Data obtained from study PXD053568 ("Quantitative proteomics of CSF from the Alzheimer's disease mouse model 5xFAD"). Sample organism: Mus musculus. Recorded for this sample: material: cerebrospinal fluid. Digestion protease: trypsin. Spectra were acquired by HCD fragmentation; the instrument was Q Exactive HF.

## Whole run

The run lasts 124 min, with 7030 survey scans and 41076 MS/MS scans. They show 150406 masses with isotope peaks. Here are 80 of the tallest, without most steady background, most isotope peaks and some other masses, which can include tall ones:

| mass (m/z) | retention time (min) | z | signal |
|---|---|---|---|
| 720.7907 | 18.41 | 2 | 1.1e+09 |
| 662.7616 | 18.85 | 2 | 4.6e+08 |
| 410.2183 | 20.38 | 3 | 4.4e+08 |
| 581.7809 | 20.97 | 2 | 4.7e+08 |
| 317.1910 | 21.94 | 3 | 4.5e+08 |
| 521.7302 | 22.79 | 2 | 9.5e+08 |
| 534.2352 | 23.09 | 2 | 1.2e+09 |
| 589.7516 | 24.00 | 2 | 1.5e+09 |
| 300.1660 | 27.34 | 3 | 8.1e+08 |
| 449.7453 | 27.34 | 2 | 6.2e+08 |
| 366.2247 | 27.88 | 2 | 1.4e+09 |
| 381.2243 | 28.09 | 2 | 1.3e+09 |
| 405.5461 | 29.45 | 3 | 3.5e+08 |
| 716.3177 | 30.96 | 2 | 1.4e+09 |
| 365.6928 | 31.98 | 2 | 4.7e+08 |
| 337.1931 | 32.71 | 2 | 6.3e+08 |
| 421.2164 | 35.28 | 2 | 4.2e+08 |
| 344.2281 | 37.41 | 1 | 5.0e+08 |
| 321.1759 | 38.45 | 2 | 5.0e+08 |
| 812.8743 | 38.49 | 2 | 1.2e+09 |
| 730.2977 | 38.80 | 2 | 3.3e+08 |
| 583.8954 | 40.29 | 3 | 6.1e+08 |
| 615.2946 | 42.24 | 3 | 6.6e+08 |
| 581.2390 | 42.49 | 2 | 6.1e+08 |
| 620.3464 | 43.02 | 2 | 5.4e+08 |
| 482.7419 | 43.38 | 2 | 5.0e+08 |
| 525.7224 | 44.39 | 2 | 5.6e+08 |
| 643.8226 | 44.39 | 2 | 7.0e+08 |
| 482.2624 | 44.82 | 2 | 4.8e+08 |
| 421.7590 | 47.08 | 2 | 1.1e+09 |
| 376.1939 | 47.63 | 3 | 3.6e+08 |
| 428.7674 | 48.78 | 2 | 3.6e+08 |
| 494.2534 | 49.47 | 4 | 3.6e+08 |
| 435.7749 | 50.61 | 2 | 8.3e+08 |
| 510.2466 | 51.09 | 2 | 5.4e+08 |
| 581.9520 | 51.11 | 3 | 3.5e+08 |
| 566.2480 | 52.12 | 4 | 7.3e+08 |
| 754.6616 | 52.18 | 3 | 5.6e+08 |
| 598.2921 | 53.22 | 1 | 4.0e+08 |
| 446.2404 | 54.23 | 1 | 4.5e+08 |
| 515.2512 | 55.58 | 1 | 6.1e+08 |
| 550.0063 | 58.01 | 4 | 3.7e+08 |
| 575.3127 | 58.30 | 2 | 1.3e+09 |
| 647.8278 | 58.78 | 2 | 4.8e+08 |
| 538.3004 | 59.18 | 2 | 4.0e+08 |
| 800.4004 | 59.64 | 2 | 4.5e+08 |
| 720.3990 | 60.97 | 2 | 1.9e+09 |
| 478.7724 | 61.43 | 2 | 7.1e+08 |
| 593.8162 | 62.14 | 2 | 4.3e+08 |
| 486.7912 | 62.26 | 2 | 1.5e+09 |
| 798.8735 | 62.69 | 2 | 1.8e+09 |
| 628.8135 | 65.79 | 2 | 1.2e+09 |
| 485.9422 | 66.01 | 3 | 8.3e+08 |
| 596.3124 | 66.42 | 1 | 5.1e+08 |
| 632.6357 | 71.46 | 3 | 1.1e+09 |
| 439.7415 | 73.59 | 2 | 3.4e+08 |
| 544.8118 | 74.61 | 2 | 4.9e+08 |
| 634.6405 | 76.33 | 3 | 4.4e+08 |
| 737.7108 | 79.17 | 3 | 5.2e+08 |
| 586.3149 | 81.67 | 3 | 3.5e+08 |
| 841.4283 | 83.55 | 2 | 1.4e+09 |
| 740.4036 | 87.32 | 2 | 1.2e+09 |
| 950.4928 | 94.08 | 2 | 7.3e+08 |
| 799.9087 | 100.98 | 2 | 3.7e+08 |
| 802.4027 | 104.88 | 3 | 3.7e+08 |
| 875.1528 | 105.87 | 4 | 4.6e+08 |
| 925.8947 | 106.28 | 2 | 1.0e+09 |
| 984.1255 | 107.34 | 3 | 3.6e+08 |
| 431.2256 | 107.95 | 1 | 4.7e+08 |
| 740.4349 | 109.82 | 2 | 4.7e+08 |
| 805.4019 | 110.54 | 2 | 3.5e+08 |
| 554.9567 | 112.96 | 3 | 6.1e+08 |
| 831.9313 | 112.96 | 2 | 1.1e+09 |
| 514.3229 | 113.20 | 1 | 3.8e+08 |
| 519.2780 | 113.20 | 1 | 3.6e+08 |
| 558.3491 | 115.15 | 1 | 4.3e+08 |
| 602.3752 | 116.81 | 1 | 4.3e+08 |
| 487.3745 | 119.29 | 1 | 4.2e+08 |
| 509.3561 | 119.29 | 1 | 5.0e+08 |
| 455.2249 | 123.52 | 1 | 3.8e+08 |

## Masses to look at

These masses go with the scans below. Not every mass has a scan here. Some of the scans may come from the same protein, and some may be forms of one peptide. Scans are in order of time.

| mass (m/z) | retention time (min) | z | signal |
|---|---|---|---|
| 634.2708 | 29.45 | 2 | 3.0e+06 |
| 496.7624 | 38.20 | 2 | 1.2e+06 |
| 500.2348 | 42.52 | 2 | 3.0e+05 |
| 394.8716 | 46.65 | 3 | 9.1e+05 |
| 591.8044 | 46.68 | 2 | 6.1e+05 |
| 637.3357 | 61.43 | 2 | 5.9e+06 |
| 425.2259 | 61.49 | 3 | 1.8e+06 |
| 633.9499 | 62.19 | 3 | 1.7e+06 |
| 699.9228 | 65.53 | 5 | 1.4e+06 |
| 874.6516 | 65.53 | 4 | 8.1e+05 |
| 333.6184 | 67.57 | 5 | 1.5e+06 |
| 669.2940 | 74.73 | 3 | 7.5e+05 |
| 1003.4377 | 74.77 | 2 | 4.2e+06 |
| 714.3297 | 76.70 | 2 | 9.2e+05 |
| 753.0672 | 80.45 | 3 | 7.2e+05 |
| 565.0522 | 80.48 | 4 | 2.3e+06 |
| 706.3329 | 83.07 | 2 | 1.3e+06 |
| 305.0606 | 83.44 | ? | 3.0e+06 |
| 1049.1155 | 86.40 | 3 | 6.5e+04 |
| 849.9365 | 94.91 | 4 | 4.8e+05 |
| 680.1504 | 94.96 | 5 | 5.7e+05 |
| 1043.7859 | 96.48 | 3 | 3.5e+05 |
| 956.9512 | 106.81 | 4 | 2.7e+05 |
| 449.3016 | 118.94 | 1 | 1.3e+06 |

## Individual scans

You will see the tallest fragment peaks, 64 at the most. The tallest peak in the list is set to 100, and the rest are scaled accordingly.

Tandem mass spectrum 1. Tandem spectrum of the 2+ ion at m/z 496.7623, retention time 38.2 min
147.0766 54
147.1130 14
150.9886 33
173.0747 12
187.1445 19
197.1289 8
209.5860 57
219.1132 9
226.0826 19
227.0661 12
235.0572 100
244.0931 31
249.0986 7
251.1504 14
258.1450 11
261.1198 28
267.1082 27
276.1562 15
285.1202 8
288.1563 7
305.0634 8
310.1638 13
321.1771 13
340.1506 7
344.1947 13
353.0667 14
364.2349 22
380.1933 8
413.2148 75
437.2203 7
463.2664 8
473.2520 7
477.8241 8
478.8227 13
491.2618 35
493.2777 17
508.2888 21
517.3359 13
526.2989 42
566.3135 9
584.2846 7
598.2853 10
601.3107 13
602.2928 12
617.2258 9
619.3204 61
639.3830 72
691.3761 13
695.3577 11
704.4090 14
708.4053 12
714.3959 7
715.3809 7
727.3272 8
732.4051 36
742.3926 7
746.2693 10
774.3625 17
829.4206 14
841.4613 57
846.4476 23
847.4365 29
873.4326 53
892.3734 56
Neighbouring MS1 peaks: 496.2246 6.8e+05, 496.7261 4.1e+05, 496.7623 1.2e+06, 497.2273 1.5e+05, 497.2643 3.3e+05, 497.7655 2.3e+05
Shortlist:
  KGTGFQLNQ (very high)
Source protein: Inhibitor of carbonic anhydrase (Inhca, Q9DBD0)
Fragment assignments:
147.0766 → y1
244.0931 → y2-NH3
261.1198 → y2
310.1638 → b6^2+
344.1947 → b4
463.2664 → a5
473.2520 → b5-H2O
491.2618 → b5
601.3107 → b6-H2O
602.2928 → b6-NH3
619.3204 → b6
704.4090 → a7
714.3959 → b7-H2O
715.3809 → b7-NH3
732.4051 → b7
829.4206 → b8-NH3
846.4476 → b8

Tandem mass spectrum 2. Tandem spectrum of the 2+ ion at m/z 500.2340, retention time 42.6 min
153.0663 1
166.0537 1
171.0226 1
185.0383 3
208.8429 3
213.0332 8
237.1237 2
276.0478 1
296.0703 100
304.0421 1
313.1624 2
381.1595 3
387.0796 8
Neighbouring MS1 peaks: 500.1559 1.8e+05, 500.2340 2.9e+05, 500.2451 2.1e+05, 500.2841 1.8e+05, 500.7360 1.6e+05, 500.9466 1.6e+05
Shortlist:
  THYYVVAM[Oxidation] (very low)
Source protein: Inhibitor of carbonic anhydrase (Inhca, Q9DBD0), if the peptide is right
Fragment assignments:
166.0537 → y1

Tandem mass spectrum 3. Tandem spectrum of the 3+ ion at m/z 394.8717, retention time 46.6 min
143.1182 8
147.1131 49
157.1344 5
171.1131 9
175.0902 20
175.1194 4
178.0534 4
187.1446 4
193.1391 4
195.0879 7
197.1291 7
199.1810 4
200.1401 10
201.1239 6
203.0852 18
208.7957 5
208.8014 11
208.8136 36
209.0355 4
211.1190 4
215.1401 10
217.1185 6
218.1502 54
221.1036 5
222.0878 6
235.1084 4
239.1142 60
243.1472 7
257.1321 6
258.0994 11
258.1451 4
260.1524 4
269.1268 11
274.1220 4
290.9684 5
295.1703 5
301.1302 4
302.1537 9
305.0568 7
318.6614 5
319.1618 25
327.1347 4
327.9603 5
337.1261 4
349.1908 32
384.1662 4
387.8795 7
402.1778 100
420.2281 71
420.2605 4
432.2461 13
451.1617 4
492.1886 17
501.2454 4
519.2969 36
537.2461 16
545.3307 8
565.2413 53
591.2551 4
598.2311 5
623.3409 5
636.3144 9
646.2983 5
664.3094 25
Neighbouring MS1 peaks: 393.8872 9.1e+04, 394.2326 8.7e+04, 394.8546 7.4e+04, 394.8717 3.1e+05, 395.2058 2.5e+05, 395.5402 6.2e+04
Shortlist:
  THYYVVAMAK (very high)
Source protein: Inhibitor of carbonic anhydrase (Inhca, Q9DBD0)
Fragment assignments:
143.1182 → internal VA-CO
147.1131 → y1
171.1131 → internal VA
175.0902 → internal AM-CO
200.1401 → y2-H2O
201.1239 → y2-NH3
203.0852 → internal AM
211.1190 → a2
218.1502 → y2
221.1036 → b2-H2O
239.1142 → b2
260.1524 → y5^2+
274.1220 → b4-H2O^2+
301.1302 → internal HY
302.1537 → internal VAM
327.1347 → internal YY
349.1908 → y3
384.1662 → b3-H2O
402.1778 → b3
420.2281 → y4
519.2969 → y5
537.2461 → a4
565.2413 → b4
636.3144 → a5
646.2983 → b5-H2O
664.3094 → b5

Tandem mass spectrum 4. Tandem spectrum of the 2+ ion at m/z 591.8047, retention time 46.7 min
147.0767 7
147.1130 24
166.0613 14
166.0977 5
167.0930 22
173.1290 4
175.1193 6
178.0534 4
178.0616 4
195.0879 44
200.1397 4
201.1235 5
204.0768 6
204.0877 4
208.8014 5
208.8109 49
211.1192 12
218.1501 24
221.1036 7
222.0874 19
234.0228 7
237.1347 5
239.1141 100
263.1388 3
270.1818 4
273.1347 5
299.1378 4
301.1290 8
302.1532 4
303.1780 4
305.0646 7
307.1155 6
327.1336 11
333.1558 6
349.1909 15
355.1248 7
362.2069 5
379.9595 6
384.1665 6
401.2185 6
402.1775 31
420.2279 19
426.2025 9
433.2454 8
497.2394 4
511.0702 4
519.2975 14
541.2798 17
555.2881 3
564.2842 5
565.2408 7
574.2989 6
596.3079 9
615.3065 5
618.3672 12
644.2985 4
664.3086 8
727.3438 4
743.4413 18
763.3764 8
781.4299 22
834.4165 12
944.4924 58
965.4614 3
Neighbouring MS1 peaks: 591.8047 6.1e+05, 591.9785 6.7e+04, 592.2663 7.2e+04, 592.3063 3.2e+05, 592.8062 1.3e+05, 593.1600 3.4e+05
Same neutral mass as scan 3, at another charge and at about the same time. Recurring here: scan 3's b3, b4, b5, y1, y2, y3, y4 and y5.
Shortlist:
  THYYVVAMAK (very high)
Source protein: Inhibitor of carbonic anhydrase (Inhca, Q9DBD0)
Fragment assignments:
147.1130 → y1
200.1397 → y2-H2O
201.1235 → y2-NH3
211.1192 → a2
218.1501 → y2
221.1036 → b2-H2O
239.1141 → b2
263.1388 → internal YV
270.1818 → internal VVA
273.1347 → internal HY-CO
299.1378 → internal YY-CO
301.1290 → internal HY
302.1532 → internal VAM
327.1336 → internal YY
349.1909 → y3
362.2069 → internal YVV
384.1665 → b3-H2O
402.1775 → b3
420.2279 → y4
426.2025 → internal YYV
433.2454 → internal YVVA
519.2975 → y5
541.2798 → y9^2+
565.2408 → b4
618.3672 → y6
664.3086 → b5
763.3764 → b6
781.4299 → y7
834.4165 → b7
944.4924 → y8
965.4614 → b8

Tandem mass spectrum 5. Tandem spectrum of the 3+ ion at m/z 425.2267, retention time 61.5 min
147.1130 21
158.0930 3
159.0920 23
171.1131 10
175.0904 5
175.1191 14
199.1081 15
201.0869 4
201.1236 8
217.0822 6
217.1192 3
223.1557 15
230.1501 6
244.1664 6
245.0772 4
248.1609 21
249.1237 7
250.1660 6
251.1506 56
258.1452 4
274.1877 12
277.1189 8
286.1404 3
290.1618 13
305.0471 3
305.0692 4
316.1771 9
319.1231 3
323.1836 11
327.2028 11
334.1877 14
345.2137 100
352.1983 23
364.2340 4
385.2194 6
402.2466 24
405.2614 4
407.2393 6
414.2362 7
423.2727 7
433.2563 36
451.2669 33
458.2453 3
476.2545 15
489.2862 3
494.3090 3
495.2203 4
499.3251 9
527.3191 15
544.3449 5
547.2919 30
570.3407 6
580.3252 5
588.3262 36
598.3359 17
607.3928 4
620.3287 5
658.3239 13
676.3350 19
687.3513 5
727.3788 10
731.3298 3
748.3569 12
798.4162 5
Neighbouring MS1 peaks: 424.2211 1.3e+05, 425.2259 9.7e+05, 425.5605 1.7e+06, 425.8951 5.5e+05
Shortlist:
  HLTVFEAMPTK (very high)
Source protein: Inhibitor of carbonic anhydrase (Inhca, Q9DBD0)
Fragment assignments:
147.1130 → y1
171.1131 → internal PT-CO
199.1081 → internal PT
201.0869 → internal EA
201.1236 → internal TV
223.1557 → a2
230.1501 → y2-H2O
248.1609 → y2
249.1237 → internal FE-CO
251.1506 → b2
277.1189 → internal FE
327.2028 → y3-H2O
334.1877 → b3-H2O
345.2137 → y3
352.1983 → b3
423.2727 → a4
433.2563 → b4-H2O
451.2669 → b4
458.2453 → y4-H2O
476.2545 → y4
547.2919 → y5
570.3407 → a5
580.3252 → b5-H2O
598.3359 → b5
658.3239 → y6-H2O
676.3350 → y6
727.3788 → b6
798.4162 → b7

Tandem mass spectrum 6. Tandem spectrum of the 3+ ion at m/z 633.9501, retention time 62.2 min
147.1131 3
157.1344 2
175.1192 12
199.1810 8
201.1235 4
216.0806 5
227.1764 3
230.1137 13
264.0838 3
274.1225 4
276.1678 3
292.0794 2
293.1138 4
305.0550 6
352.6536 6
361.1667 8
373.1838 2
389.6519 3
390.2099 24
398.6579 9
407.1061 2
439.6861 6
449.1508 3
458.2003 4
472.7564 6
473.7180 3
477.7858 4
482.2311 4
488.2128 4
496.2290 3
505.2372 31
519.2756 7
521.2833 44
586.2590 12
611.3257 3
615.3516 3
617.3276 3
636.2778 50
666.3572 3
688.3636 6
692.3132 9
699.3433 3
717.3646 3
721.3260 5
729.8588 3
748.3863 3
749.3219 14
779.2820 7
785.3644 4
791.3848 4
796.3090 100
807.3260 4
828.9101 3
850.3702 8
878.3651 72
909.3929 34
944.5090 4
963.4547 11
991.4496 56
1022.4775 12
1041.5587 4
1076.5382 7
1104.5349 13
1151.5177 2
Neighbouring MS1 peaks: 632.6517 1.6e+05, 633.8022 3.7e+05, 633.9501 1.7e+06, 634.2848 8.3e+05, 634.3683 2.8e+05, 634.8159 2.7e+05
Shortlist:
  ADRDQYELLC[Carbamidomethyl]MDNTR (very high)
Source protein: Inhibitor of carbonic anhydrase (Inhca, Q9DBD0)
Fragment assignments:
175.1192 → y1
199.1810 → internal LL-CO
227.1764 → internal LL
264.0838 → internal C[Carbamidomethyl]M-CO
274.1225 → internal LC[Carbamidomethyl]
276.1678 → y2
292.0794 → internal C[Carbamidomethyl]M
293.1138 → internal YE
373.1838 → y3-NH3
389.6519 → y6-H2O^2+
390.2099 → y3
398.6579 → y6^2+
407.1061 → internal C[Carbamidomethyl]MD
439.6861 → b7^2+
458.2003 → b4
488.2128 → y4-NH3
496.2290 → b8^2+
505.2372 → y4
586.2590 → b5
636.2778 → y5
721.3260 → a6
749.3219 → b6
779.2820 → y6-NH3
796.3090 → y6
850.3702 → a7
878.3651 → b7
909.3929 → y7
963.4547 → a8
991.4496 → b8
1022.4775 → y8
1076.5382 → a9
1104.5349 → b9
1151.5177 → y9

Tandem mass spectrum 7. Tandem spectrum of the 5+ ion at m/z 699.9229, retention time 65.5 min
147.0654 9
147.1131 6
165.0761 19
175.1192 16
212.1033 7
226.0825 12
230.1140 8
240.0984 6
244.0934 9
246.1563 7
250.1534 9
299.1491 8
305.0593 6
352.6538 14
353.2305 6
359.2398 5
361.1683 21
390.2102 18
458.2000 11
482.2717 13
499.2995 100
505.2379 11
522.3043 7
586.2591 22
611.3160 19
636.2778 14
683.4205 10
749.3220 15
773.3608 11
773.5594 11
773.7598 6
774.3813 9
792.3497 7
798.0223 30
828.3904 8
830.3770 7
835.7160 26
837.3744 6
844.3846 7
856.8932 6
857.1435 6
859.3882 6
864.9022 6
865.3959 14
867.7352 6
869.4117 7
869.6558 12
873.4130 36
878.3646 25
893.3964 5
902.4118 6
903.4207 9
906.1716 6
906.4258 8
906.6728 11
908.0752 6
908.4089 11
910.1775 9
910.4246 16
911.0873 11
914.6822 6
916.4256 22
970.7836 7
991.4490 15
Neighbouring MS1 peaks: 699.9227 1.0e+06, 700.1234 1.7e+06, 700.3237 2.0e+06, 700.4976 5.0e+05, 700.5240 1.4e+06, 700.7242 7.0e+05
Relative to scan 6, this peptide measures about 1595.75 Da heavier. Recurring here: that scan's b4, b5, b6, b7, b8 and y1.
Shortlist:
  ADRDQYELLCM[Oxidation]DNTRRPVEEYEQCYLAR (high)
Source protein: Inhibitor of carbonic anhydrase (Inhca, Q9DBD0)
Fragment assignments:
175.1192 → y1
246.1563 → y2
353.2305 → internal RPV
359.2398 → y3
458.2000 → b4
482.2717 → internal RPVE
522.3043 → y4
586.2591 → b5
749.3220 → b6
798.0223 → y19^3+
828.3904 → y13^2+
835.7160 → y20^3+
865.3959 → y7-NH3
873.4130 → y21^3+
878.3646 → b7
916.4256 → y22^3+
970.7836 → y23^3+
991.4490 → b8

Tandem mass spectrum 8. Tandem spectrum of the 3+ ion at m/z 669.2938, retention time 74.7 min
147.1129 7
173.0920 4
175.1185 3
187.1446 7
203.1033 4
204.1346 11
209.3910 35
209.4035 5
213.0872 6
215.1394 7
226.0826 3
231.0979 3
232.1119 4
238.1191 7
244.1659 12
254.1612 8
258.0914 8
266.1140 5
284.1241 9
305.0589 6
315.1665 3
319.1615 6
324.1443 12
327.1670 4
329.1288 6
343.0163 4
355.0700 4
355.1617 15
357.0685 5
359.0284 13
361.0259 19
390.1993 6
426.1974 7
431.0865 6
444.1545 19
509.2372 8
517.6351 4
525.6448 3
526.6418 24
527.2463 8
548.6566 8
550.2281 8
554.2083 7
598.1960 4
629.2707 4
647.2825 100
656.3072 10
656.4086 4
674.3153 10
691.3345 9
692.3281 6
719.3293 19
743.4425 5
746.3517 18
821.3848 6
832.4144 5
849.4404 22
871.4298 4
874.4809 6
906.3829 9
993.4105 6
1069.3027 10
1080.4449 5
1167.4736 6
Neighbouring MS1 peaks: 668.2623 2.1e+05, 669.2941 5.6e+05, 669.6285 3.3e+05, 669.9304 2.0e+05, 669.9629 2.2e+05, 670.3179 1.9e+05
Shortlist:
  ETAAATFFSSSC[Carbamidomethyl]VPC[Carbamidomethyl]ADGK (very high)
Source protein: Inhibitor of carbonic anhydrase (Inhca, Q9DBD0)
Fragment assignments:
147.1129 → y1
173.0920 → internal TA
203.1033 → a2
204.1346 → y2
213.0872 → b2-H2O
231.0979 → b2
258.0914 → internal PC[Carbamidomethyl]
284.1241 → b3-H2O
315.1665 → internal TAAA
319.1615 → y3
324.1443 → y6^2+
329.1288 → internal PC[Carbamidomethyl]A
355.1617 → b4-H2O
390.1993 → y4
426.1974 → b5-H2O
444.1545 → internal PC[Carbamidomethyl]AD
527.2463 → b6-H2O
550.2281 → y5
629.2707 → y6-H2O
647.2825 → y6
674.3153 → b7-H2O
692.3281 → b7
746.3517 → y7
821.3848 → b8-H2O
906.3829 → y8
993.4105 → y9
1080.4449 → y10
1167.4736 → y11

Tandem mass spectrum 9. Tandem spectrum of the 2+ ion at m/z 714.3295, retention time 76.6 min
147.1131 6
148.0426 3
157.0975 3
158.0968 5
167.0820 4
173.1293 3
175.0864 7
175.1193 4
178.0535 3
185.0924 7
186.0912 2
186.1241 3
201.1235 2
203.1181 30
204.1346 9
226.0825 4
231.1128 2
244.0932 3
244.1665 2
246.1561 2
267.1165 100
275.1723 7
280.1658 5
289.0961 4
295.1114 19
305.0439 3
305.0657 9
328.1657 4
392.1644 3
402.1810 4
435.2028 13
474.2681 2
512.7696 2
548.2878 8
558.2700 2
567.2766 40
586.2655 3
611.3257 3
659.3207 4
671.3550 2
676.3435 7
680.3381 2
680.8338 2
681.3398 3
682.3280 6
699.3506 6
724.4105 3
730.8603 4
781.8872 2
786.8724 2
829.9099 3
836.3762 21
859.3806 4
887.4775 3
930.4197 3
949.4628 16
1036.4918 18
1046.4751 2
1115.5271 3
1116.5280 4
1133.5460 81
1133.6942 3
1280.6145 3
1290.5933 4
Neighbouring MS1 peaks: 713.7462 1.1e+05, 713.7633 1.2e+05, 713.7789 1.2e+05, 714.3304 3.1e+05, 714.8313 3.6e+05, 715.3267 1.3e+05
Shortlist:
  M[Oxidation]FPSLC[Carbamidomethyl]QLC[Carbamidomethyl]AGK (very high)
Source protein: Inhibitor of carbonic anhydrase (Inhca, Q9DBD0)
Fragment assignments:
147.1131 → y1
157.0975 → internal PS-CO
167.0820 → internal PS-H2O
173.1293 → internal SL-CO
185.0924 → internal PS
186.1241 → y2-H2O
201.1235 → internal SL
204.1346 → y2
231.1128 → b2-CH4SO
267.1165 → a2
275.1723 → y3
289.0961 → internal C[Carbamidomethyl]Q
295.1114 → b2
328.1657 → b3-CH4SO
392.1644 → b3
402.1810 → internal LC[Carbamidomethyl]Q
435.2028 → y4
548.2878 → y5
558.2700 → y10-H2O^2+
567.2766 → y10^2+
586.2655 → internal PSLC[Carbamidomethyl]Q
659.3207 → y6-NH3
676.3435 → y6
682.3280 → prec-CH4SO^2+
699.3506 → internal PSLC[Carbamidomethyl]QL
836.3762 → y7
949.4628 → y8
1036.4918 → y9
1115.5271 → y10-H2O
1116.5280 → y10-NH3
1133.5460 → y10
1280.6145 → y11

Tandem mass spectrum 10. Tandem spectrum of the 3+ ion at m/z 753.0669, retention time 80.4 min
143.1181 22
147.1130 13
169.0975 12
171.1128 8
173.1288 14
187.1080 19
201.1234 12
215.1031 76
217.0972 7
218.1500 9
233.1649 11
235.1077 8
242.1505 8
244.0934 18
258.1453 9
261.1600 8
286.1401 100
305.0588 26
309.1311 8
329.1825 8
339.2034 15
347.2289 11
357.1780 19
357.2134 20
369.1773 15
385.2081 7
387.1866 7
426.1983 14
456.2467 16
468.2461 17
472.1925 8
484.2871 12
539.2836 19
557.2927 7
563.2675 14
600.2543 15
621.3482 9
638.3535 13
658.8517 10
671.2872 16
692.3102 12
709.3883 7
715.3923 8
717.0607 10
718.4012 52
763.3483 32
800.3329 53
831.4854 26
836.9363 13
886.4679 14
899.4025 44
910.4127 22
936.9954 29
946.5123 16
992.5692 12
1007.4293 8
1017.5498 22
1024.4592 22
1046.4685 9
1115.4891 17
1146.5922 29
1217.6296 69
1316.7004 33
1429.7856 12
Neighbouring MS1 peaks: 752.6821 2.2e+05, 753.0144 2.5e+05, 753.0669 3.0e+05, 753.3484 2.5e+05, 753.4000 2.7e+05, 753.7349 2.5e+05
Shortlist:
  VDAVTVDGALVAEADLPHHSLK (very high)
Source protein: Inhibitor of carbonic anhydrase (Inhca, Q9DBD0)
Fragment assignments:
143.1181 → internal AV-CO
147.1130 → y1
171.1128 → internal AV
173.1288 → internal VT-CO
187.1080 → a2
201.1234 → internal VT
215.1031 → b2
242.1505 → internal GAL
244.0934 → internal DGA
258.1453 → a3
286.1401 → b3
347.2289 → y3
357.1780 → internal DGAL
357.2134 → a4
385.2081 → b4
387.1866 → internal DAVT
468.2461 → b5-H2O
484.2871 → y4
621.3482 → y5
658.8517 → y12^2+
715.3923 → y13^2+
718.4012 → y6
831.4854 → y7
836.9363 → y16^2+
886.4679 → y17^2+
936.9954 → y18^2+
946.5123 → y8
1017.5498 → y9
1146.5922 → y10
1217.6296 → y11
1316.7004 → y12
1429.7856 → y13

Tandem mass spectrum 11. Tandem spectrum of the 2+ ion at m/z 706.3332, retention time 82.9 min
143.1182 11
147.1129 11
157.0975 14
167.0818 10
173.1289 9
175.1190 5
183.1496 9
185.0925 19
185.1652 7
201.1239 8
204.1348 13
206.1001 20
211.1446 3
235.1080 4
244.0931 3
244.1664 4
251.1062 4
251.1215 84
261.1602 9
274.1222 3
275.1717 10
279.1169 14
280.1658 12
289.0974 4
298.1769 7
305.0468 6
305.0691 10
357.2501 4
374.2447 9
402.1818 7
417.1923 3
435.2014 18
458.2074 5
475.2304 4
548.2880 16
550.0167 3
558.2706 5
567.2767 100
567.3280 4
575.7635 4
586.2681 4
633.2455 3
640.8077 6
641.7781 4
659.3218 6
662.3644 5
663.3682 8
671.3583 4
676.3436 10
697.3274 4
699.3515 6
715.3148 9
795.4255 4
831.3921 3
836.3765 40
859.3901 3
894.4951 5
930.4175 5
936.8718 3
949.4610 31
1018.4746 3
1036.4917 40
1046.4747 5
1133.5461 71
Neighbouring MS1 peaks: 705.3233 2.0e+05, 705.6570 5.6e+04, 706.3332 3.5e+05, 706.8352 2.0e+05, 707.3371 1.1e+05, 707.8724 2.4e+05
Relative to scan 9, the neutral mass is about 15.99 Da lighter. The peaks in common include scan 9's y4, y5, y6, y7, y8, y9, y10 and y10^2+. Moved by the same mass: scan 9's b2 to 279.1169.
Shortlist:
  MFPSLC[Carbamidomethyl]QLC[Carbamidomethyl]AGK (very high)
Source protein: Inhibitor of carbonic anhydrase (Inhca, Q9DBD0)
Fragment assignments:
147.1129 → y1
157.0975 → internal PS-CO
167.0818 → internal PS-H2O
173.1289 → internal SL-CO
185.0925 → internal PS
201.1239 → internal SL
204.1348 → y2
251.1215 → a2
274.1222 → internal LC[Carbamidomethyl]
275.1717 → y3
279.1169 → b2
280.1658 → internal PSL-H2O
289.0974 → internal C[Carbamidomethyl]Q
298.1769 → internal PSL
402.1818 → internal LC[Carbamidomethyl]Q
417.1923 → y4-H2O
435.2014 → y4
458.2074 → internal PSLC[Carbamidomethyl]
475.2304 → y8^2+
548.2880 → y5
558.2706 → b5-H2O
567.2767 → y10^2+
586.2681 → internal PSLC[Carbamidomethyl]Q
640.8077 → y11^2+
659.3218 → y6-NH3
676.3436 → y6
697.3274 → prec-H2O^2+
699.3515 → internal PSLC[Carbamidomethyl]QL
836.3765 → y7
949.4610 → y8
1018.4746 → y9-H2O
1036.4917 → y9
1133.5461 → y10

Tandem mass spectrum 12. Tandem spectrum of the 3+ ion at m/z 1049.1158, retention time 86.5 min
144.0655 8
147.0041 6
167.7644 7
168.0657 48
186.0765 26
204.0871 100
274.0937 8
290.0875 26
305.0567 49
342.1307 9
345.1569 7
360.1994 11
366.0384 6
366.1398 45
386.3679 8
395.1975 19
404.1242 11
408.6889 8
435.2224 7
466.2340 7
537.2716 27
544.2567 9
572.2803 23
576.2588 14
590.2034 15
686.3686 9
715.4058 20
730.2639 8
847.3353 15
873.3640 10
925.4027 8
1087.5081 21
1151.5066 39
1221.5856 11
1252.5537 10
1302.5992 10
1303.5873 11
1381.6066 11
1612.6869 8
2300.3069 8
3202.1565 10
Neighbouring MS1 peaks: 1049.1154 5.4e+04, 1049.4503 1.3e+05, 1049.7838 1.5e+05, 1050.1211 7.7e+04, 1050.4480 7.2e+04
Shortlist:
  C[Carbamidomethyl]DQWSAVSGGALAC[Carbamidomethyl]ATEETPEDC[Carbamidomethyl]IAATM[Oxidation]K (high)
Source protein: Inhibitor of carbonic anhydrase (Inhca, Q9DBD0)
Fragment assignments:
342.1307 → internal PED
345.1569 → internal WSA
395.1975 → y3
404.1242 → b3
466.2340 → y4
537.2716 → y5
544.2567 → y10-CH4SO^2+
576.2588 → y10^2+
590.2034 → b4
730.2639 → b6-H2O
847.3353 → b7
925.4027 → y8
1087.5081 → y10-CH4SO
1151.5066 → y10
1252.5537 → y11
1303.5873 → b13
1381.6066 → y12

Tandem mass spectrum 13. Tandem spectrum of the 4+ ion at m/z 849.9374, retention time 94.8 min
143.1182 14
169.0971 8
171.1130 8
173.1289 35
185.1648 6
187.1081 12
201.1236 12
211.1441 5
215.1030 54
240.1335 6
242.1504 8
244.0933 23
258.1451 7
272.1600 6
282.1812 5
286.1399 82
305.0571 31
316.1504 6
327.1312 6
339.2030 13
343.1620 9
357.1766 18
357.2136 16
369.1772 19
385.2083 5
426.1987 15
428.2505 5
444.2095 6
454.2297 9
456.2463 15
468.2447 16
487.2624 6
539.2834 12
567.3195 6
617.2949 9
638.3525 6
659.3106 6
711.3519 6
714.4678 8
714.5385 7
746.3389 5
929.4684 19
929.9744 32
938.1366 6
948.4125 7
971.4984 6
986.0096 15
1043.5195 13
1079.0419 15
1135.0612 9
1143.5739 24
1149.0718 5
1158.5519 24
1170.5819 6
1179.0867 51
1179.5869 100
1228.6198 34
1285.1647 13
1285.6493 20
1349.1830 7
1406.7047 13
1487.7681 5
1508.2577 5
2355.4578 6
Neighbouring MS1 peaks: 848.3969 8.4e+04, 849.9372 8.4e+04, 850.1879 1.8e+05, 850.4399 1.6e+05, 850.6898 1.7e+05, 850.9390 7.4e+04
Relative to scan 10, this peptide measures about 1139.54 Da heavier. Shared peaks include scan 10's b2, b3 and b4. Shifted by that mass, divided by the ion's charge: that scan's y12^2+ to 1228.6198 (y22^2+ here), y13^2+ to 1285.1647 (y23^2+ here), y16^2+ to 1406.7047 (y26^2+ here).
Shortlist:
  VDAVTVDGALVAEADLPHHSLKPIMAEYYGSK (very high)
Source protein: Inhibitor of carbonic anhydrase (Inhca, Q9DBD0)
Fragment assignments:
143.1182 → internal AV-CO
171.1130 → internal AV
173.1289 → internal VT-CO
187.1081 → a2
201.1236 → internal VT
211.1441 → internal LP
215.1030 → b2
242.1504 → internal GAL
244.0933 → internal DGA
258.1451 → a3
272.1600 → internal AVT
286.1399 → b3
316.1504 → internal TVD
343.1620 → internal VDGA
357.1766 → internal DGAL
357.2136 → a4
385.2083 → b4
454.2297 → y4
468.2447 → b5-H2O
567.3195 → b6-H2O
617.2949 → y5
746.3389 → y6
929.4684 → y16^2+
929.9744 → y16^2+ 13C
938.1366 → y26^3+
948.4125 → y8
986.0096 → y17^2+
1043.5195 → y18^2+
1079.0419 → y19^2+
1135.0612 → y20-NH3^2+
1143.5739 → y20^2+
1158.5519 → y10
1170.5819 → y21-NH3^2+
1179.0867 → y21^2+
1179.5869 → y21^2+ 13C
1228.6198 → y22^2+
1285.1647 → y23^2+
1349.1830 → y25^2+
1406.7047 → y26^2+

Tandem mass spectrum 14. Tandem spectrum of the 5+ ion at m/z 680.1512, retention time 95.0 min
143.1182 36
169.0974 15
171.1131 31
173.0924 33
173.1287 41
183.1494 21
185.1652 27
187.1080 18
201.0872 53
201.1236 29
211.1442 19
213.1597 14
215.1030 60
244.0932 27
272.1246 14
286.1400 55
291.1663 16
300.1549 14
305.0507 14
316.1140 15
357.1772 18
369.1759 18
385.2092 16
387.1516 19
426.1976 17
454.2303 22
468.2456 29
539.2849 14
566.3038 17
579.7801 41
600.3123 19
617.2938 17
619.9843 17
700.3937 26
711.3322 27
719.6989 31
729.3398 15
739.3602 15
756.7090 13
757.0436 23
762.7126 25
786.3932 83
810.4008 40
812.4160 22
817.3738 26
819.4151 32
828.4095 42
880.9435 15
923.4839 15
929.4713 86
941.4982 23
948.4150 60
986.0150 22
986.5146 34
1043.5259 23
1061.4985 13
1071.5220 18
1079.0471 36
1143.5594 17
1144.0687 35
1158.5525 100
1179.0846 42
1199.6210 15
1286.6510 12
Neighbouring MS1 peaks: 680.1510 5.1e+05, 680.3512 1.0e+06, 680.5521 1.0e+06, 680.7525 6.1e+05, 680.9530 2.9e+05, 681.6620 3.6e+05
The same neutral mass as scan 13, at another charge and at about the same time. The peaks in common include that scan's y8, y10, y16^2+, y17^2+, y18^2+, y19^2+, y20^2+ and y21^2+.
Shortlist:
  VDAVTVDGALVAEADLPHHSLKPIMAEYYGSK (very high)
Source protein: Inhibitor of carbonic anhydrase (Inhca, Q9DBD0)
Fragment assignments:
143.1182 → internal AV-CO
171.1131 → internal AV
173.0924 → internal AE-CO
173.1287 → internal VT-CO
183.1494 → internal LP-CO
185.1652 → internal LV-CO
187.1080 → a2
201.0872 → internal AE
201.1236 → internal VT
211.1442 → internal LP
213.1597 → internal LV
215.1030 → b2
244.0932 → internal DGA
272.1246 → internal VDG
286.1400 → b3
291.1663 → y3
300.1549 → internal VAE
316.1140 → internal EAD
357.1772 → internal DGAL
385.2092 → b4
387.1516 → internal AEAD
454.2303 → y4
468.2456 → b5-H2O
579.7801 → y10^2+
617.2938 → y5
619.9843 → y16^3+
700.3937 → internal PHHSLK
719.6989 → y19^3+
739.3602 → b8-H2O
762.7126 → y20^3+
786.3932 → y21^3+
810.4008 → b9-H2O
812.4160 → y14^2+
817.3738 → y7
819.4151 → y22^3+
828.4095 → b9
880.9435 → y15^2+
923.4839 → b10-H2O
929.4713 → y16^2+
941.4982 → b10
948.4150 → y8
986.0150 → y17^2+
986.5146 → y17^2+ 13C
1043.5259 → y18^2+
1061.4985 → y9
1079.0471 → y19^2+
1143.5594 → y20^2+
1144.0687 → y20^2+ 13C
1158.5525 → y10
1179.0846 → y21^2+
1286.6510 → y11

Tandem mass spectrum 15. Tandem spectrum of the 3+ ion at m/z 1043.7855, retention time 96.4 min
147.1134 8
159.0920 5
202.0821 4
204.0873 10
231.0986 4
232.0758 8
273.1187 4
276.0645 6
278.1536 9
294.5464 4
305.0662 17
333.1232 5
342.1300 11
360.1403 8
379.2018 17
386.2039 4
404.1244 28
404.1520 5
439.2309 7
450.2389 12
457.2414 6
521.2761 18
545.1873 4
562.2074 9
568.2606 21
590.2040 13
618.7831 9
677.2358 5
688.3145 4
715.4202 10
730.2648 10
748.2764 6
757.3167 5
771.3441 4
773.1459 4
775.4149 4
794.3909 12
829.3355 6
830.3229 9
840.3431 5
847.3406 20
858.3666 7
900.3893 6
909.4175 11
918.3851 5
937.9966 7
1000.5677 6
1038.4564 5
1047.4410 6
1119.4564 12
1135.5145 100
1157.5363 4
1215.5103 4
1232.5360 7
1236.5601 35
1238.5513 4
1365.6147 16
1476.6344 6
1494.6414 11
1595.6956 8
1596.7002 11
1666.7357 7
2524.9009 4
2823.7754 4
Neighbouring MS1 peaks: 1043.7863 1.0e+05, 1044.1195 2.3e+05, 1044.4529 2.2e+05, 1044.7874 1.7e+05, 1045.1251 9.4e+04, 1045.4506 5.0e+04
Against scan 12, this peptide measures about 15.99 Da lighter. The peaks in common include that scan's b3, b4 and b7. Shifted by that mass: that scan's y3 to 379.2018, y4 to 450.2389, y5 to 521.2761, y8 to 909.4175, y10 to 1135.5145.
Shortlist:
  C[Carbamidomethyl]DQWSAVSGGALAC[Carbamidomethyl]ATEETPEDC[Carbamidomethyl]IAATMK (very high)
Source protein: Inhibitor of carbonic anhydrase (Inhca, Q9DBD0)
Fragment assignments:
147.1134 → y1
159.0920 → W immonium
202.0821 → internal SGG
231.0986 → internal TE
232.0758 → internal AC[Carbamidomethyl]
273.1187 → internal SGGA
276.0645 → b2
278.1536 → y2
333.1232 → internal C[Carbamidomethyl]AT
342.1300 → internal PED
360.1403 → internal TEE
379.2018 → y3
404.1244 → b3
450.2389 → y4
521.2761 → y5
562.2074 → a4
568.2606 → y10^2+
590.2040 → b4
618.7831 → y11^2+
677.2358 → b5
730.2648 → b6-H2O
748.2764 → b6
794.3909 → y7
829.3355 → b7-H2O
830.3229 → b7-NH3
847.3406 → b7
909.4175 → y8
1038.4564 → y9
1119.4564 → b11
1135.5145 → y10
1215.5103 → b12-NH3
1232.5360 → b12
1236.5601 → y11
1365.6147 → y12
1476.6344 → y13-H2O
1494.6414 → y13
1595.6956 → y14
1596.7002 → y14 13C
1666.7357 → y15

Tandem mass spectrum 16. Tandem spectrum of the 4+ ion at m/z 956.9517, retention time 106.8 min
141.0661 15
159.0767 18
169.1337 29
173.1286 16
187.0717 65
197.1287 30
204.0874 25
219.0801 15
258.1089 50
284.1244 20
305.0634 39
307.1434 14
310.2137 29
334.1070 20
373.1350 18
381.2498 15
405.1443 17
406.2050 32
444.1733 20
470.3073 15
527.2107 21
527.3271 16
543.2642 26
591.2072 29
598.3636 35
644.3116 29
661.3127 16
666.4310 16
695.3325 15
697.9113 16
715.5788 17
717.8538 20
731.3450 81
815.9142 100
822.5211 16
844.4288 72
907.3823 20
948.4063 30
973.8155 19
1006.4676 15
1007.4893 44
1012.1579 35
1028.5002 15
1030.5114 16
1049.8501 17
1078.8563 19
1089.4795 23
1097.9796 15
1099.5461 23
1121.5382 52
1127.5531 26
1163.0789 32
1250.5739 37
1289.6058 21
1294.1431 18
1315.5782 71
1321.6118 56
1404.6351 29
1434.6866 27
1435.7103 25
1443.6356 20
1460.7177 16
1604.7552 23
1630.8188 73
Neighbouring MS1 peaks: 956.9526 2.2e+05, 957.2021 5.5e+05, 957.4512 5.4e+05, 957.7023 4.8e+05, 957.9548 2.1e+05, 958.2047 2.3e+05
Shortlist:
  GEADAM[Oxidation]SLDGGFAYVAGHC[Carbamidomethyl]GLVPVLAENYLSTHSSGR (very high)
Source protein: Inhibitor of carbonic anhydrase (Inhca, Q9DBD0)
Fragment assignments:
159.0767 → a2
169.1337 → internal VP-CO
187.0717 → b2
197.1287 → internal VP
219.0801 → internal AM[Oxidation]
258.1089 → b3
310.2137 → internal LVP
334.1070 → internal DAM[Oxidation]
373.1350 → b4
381.2498 → internal PVLA
405.1443 → internal ADAM[Oxidation]
406.2050 → y4
444.1733 → b5
527.2107 → b6-CH4SO
543.2642 → y5
591.2072 → b6
644.3116 → y6
661.3127 → y12^2+
717.8538 → y13^2+
731.3450 → y7
815.9142 → y15^2+
844.4288 → y8
973.8155 → y28^3+
1007.4893 → y9
1012.1579 → y29^3+
1030.5114 → y19^2+
1049.8501 → y30^3+
1078.8563 → y31^3+
1097.9796 → b22^2+
1121.5382 → y10
1127.5531 → y21^2+
1163.0789 → y22^2+
1250.5739 → y11
1294.1431 → y24^2+
1321.6118 → y12
1434.6866 → y13
1630.8188 → y15

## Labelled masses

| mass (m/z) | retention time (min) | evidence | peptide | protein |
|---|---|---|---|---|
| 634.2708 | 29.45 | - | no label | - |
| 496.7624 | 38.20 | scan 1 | KGTGFQLNQ | Inhca |
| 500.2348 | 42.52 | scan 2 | THYYVVAM[Oxidation] (only a guess) | Inhca, if the peptide is right |
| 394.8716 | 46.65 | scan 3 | THYYVVAMAK | Inhca |
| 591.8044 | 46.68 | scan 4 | THYYVVAMAK | Inhca |
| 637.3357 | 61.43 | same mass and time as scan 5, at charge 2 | HLTVFEAMPTK | Inhca |
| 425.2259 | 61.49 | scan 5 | HLTVFEAMPTK | Inhca |
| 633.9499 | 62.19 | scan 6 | ADRDQYELLC[Carbamidomethyl]MDNTR | Inhca |
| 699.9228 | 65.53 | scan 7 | ADRDQYELLCM[Oxidation]DNTRRPVEEYEQCYLAR | Inhca |
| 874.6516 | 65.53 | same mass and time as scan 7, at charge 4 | ADRDQYELLCM[Oxidation]DNTRRPVEEYEQCYLAR | Inhca |
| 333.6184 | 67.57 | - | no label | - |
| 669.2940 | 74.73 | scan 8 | ETAAATFFSSSC[Carbamidomethyl]VPC[Carbamidomethyl]ADGK | Inhca |
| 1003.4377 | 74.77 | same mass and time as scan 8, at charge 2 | ETAAATFFSSSC[Carbamidomethyl]VPC[Carbamidomethyl]ADGK | Inhca |
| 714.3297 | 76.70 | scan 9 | M[Oxidation]FPSLC[Carbamidomethyl]QLC[Carbamidomethyl]AGK | Inhca |
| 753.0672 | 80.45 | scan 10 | VDAVTVDGALVAEADLPHHSLK | Inhca |
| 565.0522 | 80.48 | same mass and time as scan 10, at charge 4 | VDAVTVDGALVAEADLPHHSLK | Inhca |
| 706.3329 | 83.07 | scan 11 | MFPSLC[Carbamidomethyl]QLC[Carbamidomethyl]AGK | Inhca |
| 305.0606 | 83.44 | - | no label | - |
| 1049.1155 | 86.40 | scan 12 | C[Carbamidomethyl]DQWSAVSGGALAC[Carbamidomethyl]ATEETPEDC[Carbamidomethyl]IAATM[Oxidation]K | Inhca |
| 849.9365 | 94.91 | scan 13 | VDAVTVDGALVAEADLPHHSLKPIMAEYYGSK | Inhca |
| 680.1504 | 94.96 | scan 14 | VDAVTVDGALVAEADLPHHSLKPIMAEYYGSK | Inhca |
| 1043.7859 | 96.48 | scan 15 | C[Carbamidomethyl]DQWSAVSGGALAC[Carbamidomethyl]ATEETPEDC[Carbamidomethyl]IAATMK | Inhca |
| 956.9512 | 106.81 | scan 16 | GEADAM[Oxidation]SLDGGFAYVAGHC[Carbamidomethyl]GLVPVLAENYLSTHSSGR | Inhca |
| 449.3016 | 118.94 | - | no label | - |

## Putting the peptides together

- Scans 1, 3, 4, 5, 6, 7, 8, 9, 10, 11, 12, 13, 14, 15 and 16: 11 peptides of Inhibitor of carbonic anhydrase (Inhca, Q9DBD0). These scans cover residues 76-107, 112-130, 161-191, 226-264 and 368-433 of its 700 residues. Scan 2 may belong here too.